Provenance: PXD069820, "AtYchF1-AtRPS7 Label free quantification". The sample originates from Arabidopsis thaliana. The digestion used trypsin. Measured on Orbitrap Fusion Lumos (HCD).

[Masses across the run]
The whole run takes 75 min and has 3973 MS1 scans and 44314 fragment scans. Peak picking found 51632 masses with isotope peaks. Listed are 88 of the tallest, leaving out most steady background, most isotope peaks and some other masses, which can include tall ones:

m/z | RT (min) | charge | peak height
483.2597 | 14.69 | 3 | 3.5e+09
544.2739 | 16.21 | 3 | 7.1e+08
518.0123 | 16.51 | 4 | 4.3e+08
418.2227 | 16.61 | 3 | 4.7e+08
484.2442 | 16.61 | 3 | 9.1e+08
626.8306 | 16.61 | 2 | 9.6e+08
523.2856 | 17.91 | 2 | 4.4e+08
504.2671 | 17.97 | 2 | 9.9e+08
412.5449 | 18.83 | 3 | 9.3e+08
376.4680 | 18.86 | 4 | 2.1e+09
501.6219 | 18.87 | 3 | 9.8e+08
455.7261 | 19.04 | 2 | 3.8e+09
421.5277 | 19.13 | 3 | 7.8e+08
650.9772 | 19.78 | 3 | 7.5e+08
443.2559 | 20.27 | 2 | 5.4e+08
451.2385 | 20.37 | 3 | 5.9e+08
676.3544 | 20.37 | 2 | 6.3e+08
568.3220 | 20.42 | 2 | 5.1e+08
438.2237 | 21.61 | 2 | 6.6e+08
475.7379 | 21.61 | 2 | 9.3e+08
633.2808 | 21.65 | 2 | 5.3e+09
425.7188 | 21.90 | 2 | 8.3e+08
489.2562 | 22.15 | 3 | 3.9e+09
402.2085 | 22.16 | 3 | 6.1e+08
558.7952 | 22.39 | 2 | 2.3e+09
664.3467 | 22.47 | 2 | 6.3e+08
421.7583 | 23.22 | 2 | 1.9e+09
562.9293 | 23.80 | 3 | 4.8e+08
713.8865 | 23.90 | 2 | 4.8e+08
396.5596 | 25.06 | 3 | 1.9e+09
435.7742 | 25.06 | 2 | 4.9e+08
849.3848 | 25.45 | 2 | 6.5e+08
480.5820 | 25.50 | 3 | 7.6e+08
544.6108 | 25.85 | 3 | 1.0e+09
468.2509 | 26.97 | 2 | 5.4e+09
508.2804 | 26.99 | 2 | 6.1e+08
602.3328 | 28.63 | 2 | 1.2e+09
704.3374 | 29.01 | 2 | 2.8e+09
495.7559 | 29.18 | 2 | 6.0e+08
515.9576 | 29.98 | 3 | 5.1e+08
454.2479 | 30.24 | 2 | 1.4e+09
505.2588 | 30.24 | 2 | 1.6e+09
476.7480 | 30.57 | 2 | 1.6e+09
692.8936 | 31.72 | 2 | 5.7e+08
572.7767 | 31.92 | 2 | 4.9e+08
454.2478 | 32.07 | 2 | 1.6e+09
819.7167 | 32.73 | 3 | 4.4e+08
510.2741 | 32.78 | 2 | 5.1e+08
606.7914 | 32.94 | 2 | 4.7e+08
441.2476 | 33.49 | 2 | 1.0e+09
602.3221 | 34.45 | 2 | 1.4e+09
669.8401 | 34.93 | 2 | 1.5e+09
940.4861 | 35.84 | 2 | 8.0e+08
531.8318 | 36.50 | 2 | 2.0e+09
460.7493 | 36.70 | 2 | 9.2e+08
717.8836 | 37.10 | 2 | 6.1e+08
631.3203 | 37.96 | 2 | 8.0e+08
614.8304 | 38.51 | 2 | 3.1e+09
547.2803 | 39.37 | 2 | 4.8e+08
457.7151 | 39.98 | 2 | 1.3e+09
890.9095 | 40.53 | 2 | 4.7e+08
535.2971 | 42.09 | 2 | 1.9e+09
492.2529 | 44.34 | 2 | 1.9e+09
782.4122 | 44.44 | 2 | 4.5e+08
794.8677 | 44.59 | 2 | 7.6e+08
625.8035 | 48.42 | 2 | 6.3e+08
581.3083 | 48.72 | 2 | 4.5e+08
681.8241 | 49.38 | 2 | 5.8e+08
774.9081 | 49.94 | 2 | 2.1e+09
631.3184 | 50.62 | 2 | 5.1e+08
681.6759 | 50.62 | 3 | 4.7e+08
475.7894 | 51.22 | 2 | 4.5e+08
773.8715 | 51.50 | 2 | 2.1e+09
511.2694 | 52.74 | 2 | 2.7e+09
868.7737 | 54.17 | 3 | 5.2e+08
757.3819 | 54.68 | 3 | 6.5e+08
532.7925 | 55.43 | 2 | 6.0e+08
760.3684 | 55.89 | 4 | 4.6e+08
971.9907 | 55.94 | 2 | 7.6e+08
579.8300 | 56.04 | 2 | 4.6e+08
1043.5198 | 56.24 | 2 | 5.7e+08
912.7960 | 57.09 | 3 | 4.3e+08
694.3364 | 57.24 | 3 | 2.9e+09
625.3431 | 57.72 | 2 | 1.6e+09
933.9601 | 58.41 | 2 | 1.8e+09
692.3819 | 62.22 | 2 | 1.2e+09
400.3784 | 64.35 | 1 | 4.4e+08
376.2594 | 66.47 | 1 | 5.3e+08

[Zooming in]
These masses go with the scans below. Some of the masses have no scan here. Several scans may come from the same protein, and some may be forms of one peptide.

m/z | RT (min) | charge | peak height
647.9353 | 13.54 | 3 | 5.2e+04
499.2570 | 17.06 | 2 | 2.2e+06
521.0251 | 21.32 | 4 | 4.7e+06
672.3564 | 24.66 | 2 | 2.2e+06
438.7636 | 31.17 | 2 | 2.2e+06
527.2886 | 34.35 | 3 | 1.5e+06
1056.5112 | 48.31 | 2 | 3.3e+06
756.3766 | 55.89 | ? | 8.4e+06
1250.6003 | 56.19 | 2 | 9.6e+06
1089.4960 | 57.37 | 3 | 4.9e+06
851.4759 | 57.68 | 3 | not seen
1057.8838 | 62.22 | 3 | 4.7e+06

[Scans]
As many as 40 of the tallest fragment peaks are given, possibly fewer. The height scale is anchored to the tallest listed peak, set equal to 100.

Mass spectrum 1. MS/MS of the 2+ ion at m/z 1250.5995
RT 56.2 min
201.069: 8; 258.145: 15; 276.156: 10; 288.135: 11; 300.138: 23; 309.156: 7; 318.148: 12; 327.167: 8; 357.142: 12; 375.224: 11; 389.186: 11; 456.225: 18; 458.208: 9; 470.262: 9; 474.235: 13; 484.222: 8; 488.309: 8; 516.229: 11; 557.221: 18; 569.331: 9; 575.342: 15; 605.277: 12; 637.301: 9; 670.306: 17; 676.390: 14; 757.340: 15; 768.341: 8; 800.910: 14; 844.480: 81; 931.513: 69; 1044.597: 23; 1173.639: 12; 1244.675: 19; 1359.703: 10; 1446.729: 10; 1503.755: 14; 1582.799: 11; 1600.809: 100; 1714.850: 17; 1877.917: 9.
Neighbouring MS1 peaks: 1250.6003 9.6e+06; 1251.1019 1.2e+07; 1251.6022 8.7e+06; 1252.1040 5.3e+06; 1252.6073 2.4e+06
Fragment assignments: y2 +EK 276.156 | y3 +V 375.224 | y4 +L 488.309 | y5 +S 575.342 | y6 +T 676.390 | y8 +PA 844.480 | y9 +S 931.513 | y10 +I 1044.597 | y11 +E 1173.639 | y12 +A 1244.675 | y13 +D 1359.703 | y14 +S 1446.729 | y15 +G 1503.755 | y16 +P 1600.809 | y16++ 800.910 | y17 +N 1714.850 | y18 +Y 1877.917 | b3 +MSV 318.148 | b4 +A 389.186 | y2-H2O 258.145 | y16-H2O 1582.799 | b2-H2O 201.069 | b3-H2O 300.138 | b5-H2O 458.208 | b6-H2O 605.277 | b7-H2O 768.341 | internal PGSD 357.142 | internal PATSL 470.262 | internal PGSDAE 557.221 | internal PATSLV 569.331
ID: MSVASFYNPGSDAEISPATSLVEK
Confidence in the match: 99%
Competing matches: none
From: 1-aminocyclopropane-1-carboxylate oxidase 2 (ACO2, Q41931)

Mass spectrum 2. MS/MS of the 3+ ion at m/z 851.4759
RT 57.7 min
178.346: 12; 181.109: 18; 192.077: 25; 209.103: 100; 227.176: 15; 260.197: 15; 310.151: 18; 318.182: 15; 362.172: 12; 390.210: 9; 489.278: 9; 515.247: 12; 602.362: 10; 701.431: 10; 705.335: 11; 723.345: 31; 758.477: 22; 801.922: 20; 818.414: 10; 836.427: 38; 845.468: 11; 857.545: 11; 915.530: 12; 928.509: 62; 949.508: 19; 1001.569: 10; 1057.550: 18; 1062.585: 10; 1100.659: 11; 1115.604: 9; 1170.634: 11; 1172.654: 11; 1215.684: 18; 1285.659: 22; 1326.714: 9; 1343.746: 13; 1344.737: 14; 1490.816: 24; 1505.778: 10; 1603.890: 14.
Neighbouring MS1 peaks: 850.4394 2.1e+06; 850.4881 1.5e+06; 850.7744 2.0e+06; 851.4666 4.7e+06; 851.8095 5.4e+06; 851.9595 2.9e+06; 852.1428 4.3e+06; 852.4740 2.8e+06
Fragment assignments: y2 +LK 260.197 | y7 758.477 | y8 +V 857.545 | y10 +DK 1100.659 | y11 +D 1215.684 | y12 +Q 1343.746 | y13 +F 1490.816 | y14 +L 1603.890 | y16++ +IL 915.530 | y22++ 1172.654 | b2 +AH 209.103 | b3 +T 310.151 | b8 723.345 | b8++ 362.172 | b9 +I 836.427 | b10 +L 949.508 | b11 +L 1062.585 | y12-NH3 1326.714 | b8-H2O 705.335 | b9-H2O 818.414 | a2 181.109 | p-H2O+++ 845.468 | internal II 227.176
ID: AHTDAGGIILLFQDDKVSGLQLLK
Confidence in the match: 80%
Competing matches: AHTDAGGLILLFQDDKVSGLQLLK (15%)
From: 1-aminocyclopropane-1-carboxylate oxidase 2 (ACO2, Q41931) (or a close relative)
Apparently also in the isolation window: AVFVDLEPTVIDEVR (2+), giving b3 318.182 | y8 928.509 | y9 1057.550 | y10 1170.634 | y11 1285.659

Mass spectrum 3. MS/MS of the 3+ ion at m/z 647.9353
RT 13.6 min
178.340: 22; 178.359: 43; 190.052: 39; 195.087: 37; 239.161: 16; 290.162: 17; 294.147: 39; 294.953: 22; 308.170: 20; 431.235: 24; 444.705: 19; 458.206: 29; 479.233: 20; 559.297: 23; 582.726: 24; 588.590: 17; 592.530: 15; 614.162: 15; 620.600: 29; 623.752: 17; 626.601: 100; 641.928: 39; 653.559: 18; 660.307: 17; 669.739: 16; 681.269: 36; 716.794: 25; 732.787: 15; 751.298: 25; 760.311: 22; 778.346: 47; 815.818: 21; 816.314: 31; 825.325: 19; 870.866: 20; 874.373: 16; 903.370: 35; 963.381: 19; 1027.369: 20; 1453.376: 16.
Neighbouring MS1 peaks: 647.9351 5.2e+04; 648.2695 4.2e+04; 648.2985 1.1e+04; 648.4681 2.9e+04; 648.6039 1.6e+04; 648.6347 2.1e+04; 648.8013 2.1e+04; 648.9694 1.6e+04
Fragment assignments: y2 +M(ox)K 294.147 | y9 1027.369 | y10++ +H 582.726 | b2 +HG 195.087 | b3 +I 308.170 | b5 +GN 479.233 | b8 +PSD 778.346 | b9++ +H 458.206 | b12++ +SED 623.752 | b13++ +D 681.269 | b14++ +A 716.794 | b15++ +S 760.311 | y9-CH4SO 963.381 | b3-H2O 290.162 | b15-H2O++ 751.298 | b16-H2O++ 815.818 | b16-NH3++ 816.314 | p-CH4SO+++ 626.601 | p-H2O+++ 641.928
ID: HGIGNPSDHSEDDASEM(ox)K
Confidence in the match: 99%
Competing matches: none
From: Protein DMP2 (DMP2, Q9LVF1)

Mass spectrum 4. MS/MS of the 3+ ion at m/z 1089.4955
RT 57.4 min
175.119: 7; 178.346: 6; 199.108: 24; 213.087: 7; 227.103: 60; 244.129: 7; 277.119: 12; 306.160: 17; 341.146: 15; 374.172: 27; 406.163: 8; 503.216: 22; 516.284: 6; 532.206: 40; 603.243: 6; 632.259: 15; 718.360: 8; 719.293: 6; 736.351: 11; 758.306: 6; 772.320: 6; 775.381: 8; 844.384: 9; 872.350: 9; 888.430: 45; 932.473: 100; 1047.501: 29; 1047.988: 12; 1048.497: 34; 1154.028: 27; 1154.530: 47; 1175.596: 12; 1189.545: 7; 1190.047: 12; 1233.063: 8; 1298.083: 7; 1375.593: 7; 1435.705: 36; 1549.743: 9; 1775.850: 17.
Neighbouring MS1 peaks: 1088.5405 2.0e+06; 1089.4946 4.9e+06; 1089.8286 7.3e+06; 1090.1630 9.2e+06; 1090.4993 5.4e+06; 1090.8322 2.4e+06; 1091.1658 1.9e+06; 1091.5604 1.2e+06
Fragment assignments: y1 +R 175.119 | y2 +M 306.160 | y6 736.351 | y8 +PV 932.473 | y9 +D 1047.501 | y10 +K 1175.596 | y12 +PY 1435.705 | y12++ 718.360 | y13 +N 1549.743 | y13++ 775.381 | y15 +PE 1775.850 | y15++ 888.430 | y18++ +GFD 1047.988 | y20++ +PD 1154.028 | y21++ +A 1189.545 | y22++ +S 1233.063 | internal PE-CO 199.108 | internal PD 213.087 | internal PE 227.103 | internal KD 244.129 | internal EF 277.119 | internal PEN 341.146 | internal PEF 374.172 | internal EFE 406.163 | internal PEFE 503.216 | internal PDGFD 532.206 | internal PEFEE 632.259 | internal PEFEES 719.293 | y9 iso1 1048.497 | y20++ iso1 1154.530 | y21++ iso1 1190.047
ID: GLPEFEESAPDGFDPENPYKDPVAMVEMR
Confidence in the match: 90%
Competing matches: none
From: NADH dehydrogenase [ubiquinone] 1 beta subcomplex subunit 10-A (At1g49140, Q9M9B4) (or a close relative)

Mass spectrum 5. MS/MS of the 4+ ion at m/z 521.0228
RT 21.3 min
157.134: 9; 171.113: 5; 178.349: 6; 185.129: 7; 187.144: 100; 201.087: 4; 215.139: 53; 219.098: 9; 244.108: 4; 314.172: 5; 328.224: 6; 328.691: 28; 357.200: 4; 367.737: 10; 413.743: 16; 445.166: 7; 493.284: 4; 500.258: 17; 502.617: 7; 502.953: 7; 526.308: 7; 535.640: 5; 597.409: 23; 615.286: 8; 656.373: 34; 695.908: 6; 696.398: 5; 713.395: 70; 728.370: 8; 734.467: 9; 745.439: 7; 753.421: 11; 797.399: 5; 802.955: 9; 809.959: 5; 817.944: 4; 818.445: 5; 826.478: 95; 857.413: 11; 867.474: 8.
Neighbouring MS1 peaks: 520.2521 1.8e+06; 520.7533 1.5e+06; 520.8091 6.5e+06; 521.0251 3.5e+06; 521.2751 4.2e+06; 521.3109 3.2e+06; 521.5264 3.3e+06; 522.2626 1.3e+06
Fragment assignments: y2 +AE 219.098 | b14++ 753.421 | b14+++ 502.617 | b15++ +V 802.955 | b15+++ 535.640 | b16++ +E 867.474 | y2-H2O 201.087 | b14+++ iso1 502.953
ID: DHRPISLHGPKPVAVEEAE
Confidence in the match: 60%
Competing matches: other (40%)
From: NADH dehydrogenase [ubiquinone] 1 beta subcomplex subunit 10-A (At1g49140, Q9M9B4), if the peptide is right
Apparently also in the isolation window: TILGPAQNVK (2+), giving b2 215.139 | b3 328.224 | y6 656.373 | y7 713.395 | y8 826.478

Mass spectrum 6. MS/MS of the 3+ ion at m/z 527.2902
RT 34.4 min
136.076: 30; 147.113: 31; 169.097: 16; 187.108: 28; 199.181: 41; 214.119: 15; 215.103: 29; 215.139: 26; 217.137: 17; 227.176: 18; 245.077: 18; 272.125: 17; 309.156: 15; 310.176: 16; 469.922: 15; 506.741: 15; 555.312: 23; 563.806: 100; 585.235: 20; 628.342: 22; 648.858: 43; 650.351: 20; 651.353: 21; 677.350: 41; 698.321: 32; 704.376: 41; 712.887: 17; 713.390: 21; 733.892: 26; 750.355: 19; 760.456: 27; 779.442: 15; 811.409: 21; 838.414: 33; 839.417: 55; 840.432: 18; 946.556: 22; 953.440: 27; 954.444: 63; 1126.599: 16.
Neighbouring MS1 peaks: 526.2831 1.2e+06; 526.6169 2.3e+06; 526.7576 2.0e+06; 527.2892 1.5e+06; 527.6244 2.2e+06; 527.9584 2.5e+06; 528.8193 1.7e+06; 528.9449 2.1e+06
Fragment assignments: y1 +K 147.113 | y7 760.456 | y9 +SV 946.556 | y10++ +Y 555.312 | y12++ +DE 677.350 | y13++ +L 733.892 | b2 +IL 227.176 | a2 199.181 | imm(Y) 136.076
ID: ILDEYSVGDKVTLK
Confidence in the match: 90%
Competing matches: none
From: Protease Do-like 8, chloroplastic (DEGP8, Q9LU10)
Apparently also in the isolation window: VDGMDAFAVK (2+), giving b2 215.103 | b3 272.125 | y6 650.351 | y8 838.414 | y9 953.440

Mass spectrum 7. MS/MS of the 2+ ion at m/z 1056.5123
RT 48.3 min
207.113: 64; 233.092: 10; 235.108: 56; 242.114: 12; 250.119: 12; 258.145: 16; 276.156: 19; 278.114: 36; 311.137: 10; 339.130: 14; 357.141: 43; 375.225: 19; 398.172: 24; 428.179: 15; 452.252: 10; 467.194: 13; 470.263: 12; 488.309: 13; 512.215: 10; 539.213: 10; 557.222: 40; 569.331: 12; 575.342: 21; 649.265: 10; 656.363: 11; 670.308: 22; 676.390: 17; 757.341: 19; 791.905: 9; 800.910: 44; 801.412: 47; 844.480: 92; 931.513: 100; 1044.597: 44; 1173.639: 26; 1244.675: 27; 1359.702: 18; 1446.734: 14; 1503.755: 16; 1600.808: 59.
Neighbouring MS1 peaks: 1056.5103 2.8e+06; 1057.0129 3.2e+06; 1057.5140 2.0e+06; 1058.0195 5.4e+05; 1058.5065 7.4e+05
Against scan 1, this peptide measures about 388.17 Da lighter. Recurring here: that scan's y10, y11, y12, y13, y14, y15, y16 and y16++.
Fragment assignments: y2 +EK 276.156 | y3 +V 375.225 | y4 +L 488.309 | y5 +S 575.342 | y6 +T 676.390 | y8 +PA 844.480 | y9 +S 931.513 | y10 +I 1044.597 | y11 +E 1173.639 | y12 +A 1244.675 | y13 +D 1359.702 | y14 +S 1446.734 | y15 +G 1503.755 | y16 +P 1600.808 | y16++ 800.910 | b2 +SF 235.108 | b3 +Y 398.172 | b4 +N 512.215 | y2-H2O 258.145 | y16-H2O++ 791.905 | b6-NH3 649.265 | a2 207.113 | internal PGS 242.114 | internal YN-CO 250.119 | internal YN 278.114 | internal PGSD 357.141 | internal PGSDA 428.179 | internal PATSL 470.263 | internal PGSDAE 557.222 | internal PATSLV 569.331 | y16++ iso1 801.412
ID: SFYNPGSDAEISPATSLVEK
Confidence in the match: 99%
Competing matches: none
From: 1-aminocyclopropane-1-carboxylate oxidase 2 (ACO2, Q41931)

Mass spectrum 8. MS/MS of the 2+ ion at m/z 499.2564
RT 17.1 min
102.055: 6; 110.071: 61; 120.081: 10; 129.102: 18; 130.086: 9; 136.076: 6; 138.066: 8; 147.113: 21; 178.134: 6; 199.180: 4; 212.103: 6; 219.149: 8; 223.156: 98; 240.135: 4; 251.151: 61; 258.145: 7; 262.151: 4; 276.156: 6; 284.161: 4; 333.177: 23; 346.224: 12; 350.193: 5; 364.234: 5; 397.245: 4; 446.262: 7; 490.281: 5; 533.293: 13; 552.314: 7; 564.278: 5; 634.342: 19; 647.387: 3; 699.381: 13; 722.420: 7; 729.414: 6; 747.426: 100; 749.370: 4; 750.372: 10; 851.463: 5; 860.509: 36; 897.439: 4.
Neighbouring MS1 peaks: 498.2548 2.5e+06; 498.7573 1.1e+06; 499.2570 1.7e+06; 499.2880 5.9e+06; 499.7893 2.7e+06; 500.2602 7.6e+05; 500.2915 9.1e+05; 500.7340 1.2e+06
Fragment assignments: y7 699.381 | y7++ 350.193 | b2 +NP 212.103
ID: NPSPGDVVGR
Confidence in the match: 60%
Competing matches: TYTNALGEK isolated at M+1 (10%); other (30%)
From: Protease Do-like 8, chloroplastic (DEGP8, Q9LU10), if the peptide is right

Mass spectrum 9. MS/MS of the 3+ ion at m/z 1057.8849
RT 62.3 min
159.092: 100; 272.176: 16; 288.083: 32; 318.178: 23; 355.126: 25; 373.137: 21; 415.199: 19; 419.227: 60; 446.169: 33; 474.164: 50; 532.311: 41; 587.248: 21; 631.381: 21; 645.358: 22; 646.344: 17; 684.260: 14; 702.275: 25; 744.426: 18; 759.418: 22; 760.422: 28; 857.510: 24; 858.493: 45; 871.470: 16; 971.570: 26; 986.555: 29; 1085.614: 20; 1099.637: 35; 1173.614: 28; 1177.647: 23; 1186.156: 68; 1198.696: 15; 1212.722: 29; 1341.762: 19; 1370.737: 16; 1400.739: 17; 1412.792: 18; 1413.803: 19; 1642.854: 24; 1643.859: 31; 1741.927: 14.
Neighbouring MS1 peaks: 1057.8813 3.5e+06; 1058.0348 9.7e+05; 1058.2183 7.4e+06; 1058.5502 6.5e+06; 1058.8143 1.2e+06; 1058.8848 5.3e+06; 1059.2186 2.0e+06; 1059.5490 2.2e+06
Fragment assignments: y3 +NGK 318.178 | y4 +T 419.227 | y5 +I 532.311 | y6 +V 631.381 | y7 +E 760.422 | y11 1173.614 | y13 +NL 1400.739 | y22++ 1186.156 | b3 +DGD 288.083 | b4 +W 474.164 | b5 +I 587.248 | b6 +D 702.275 | y22-NH3++ 1177.647 | b6-H2O 684.260 | a4 446.169 | internal DWI 415.199 | imm(W) 159.092
ID: DGDWIDVPPLNHSIVINLGDQLEVITNGK
Confidence in the match: 90%
Competing matches: none
From: 1-aminocyclopropane-1-carboxylate oxidase 2 (ACO2, Q41931)
Apparently also in the isolation window: EDQVDDAELLELVELEVR (2+), giving b3 373.137 | y5 645.358 | y6 744.426 | y7 857.510 | y8 986.555 | y9 1099.637 | y10 1212.722 | y11 1341.762 | y14 1642.854 | y15 1741.927

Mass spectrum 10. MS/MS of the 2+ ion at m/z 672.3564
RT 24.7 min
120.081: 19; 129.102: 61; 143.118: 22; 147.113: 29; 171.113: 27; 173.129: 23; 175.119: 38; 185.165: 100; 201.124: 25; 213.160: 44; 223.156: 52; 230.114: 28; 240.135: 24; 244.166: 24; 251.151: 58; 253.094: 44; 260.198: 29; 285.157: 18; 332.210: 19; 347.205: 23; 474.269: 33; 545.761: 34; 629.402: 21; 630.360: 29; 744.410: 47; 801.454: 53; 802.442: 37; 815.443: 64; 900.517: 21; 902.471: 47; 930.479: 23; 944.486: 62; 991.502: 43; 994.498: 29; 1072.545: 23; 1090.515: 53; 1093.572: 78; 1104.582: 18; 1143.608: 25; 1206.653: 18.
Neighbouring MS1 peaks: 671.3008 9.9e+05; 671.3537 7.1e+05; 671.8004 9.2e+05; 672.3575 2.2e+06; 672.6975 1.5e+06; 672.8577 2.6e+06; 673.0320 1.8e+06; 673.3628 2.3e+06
Fragment assignments: y1 +R 175.119 | y3 +AT 347.205 | y8 994.498 | y9 +V 1093.572 | y10 +L 1206.653 | b2 +HL 251.151 | b3-H2O 332.210 | a2 223.156
ID: HLVQQYLDATR
Confidence in the match: 99%
Competing matches: none
From: NADH dehydrogenase [ubiquinone] 1 beta subcomplex subunit 10-A (At1g49140, Q9M9B4)

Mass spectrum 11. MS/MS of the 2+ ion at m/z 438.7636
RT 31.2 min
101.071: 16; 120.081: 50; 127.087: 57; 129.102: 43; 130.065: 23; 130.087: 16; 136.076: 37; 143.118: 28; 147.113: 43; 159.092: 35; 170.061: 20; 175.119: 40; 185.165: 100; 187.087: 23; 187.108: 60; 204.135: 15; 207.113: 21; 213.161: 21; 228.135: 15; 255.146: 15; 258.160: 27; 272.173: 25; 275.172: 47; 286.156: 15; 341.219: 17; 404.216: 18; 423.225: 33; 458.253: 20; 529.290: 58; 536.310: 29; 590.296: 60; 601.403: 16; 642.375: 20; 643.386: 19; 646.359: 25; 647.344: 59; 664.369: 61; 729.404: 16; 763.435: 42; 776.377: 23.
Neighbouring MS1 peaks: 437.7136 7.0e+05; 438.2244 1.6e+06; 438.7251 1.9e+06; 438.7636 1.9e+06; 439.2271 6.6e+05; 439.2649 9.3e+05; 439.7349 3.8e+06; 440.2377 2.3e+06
Fragment assignments: y1 +K 147.113 | y3 +FE 423.225 | y4 +L 536.310 | y5 +Q 664.369 | y6 +V 763.435 | b2 +IV 213.161 | b3 +Q 341.219 | y1-H2O 129.102 | y1-NH3 130.087 | y5-H2O 646.359 | y5-NH3 647.344 | a2 185.165 | imm(Q) 101.071 | imm(F) 120.081
ID: IVQLFEK
Confidence in the match: 98%
Competing matches: none
From: Protease Do-like 8, chloroplastic (DEGP8, Q9LU10)
Apparently also in the isolation window: M(ox)SIAWPR (2+), giving y1 175.119 | y2 272.173 | y3 458.253 | y4 529.290 | y5 642.375 | y6 729.404

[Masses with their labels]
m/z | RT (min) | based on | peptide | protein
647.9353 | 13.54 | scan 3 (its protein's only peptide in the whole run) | HGIGNPSDHSEDDASEM(ox)K | DMP2 (rests on one peptide)
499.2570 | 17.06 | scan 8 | NPSPGDVVGR (uncertain) | DEGP8, if the peptide is right
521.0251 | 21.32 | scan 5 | DHRPISLHGPKPVAVEEAE (uncertain) | At1g49140, if the peptide is right
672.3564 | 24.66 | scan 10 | HLVQQYLDATR | At1g49140
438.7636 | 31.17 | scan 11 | IVQLFEK | DEGP8
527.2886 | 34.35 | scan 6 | ILDEYSVGDKVTLK | DEGP8
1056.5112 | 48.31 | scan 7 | SFYNPGSDAEISPATSLVEK | ACO2
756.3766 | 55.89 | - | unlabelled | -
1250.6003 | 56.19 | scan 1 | MSVASFYNPGSDAEISPATSLVEK | ACO2
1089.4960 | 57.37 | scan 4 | GLPEFEESAPDGFDPENPYKDPVAMVEMR | At1g49140 (or a close relative)
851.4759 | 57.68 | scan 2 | AHTDAGGIILLFQDDKVSGLQLLK (I or L uncertain) | ACO2 (or a close relative)
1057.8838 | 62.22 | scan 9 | DGDWIDVPPLNHSIVINLGDQLEVITNGK | ACO2

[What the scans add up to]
- Scans 1, 2, 7 and 9: 4 peptides of 1-aminocyclopropane-1-carboxylate oxidase 2 (ACO2, Q41931). These scans cover residues 179-231 and 248-271 of its 320 residues. 1 of the peptides could also come from a close relative.
- Scans 4 and 10: 2 peptides of NADH dehydrogenase [ubiquinone] 1 beta subcomplex subunit 10-A (At1g49140, Q9M9B4). These scans cover residues 6-34 and 72-82 of its 107 residues. 1 of the peptides could also come from a close relative. Scan 5 may belong here too.
- Scans 6 and 11: 2 peptides of Protease Do-like 8, chloroplastic (DEGP8, Q9LU10). These scans cover residues 119-125 and 416-429 of its 448 residues. Scan 8 may belong here too.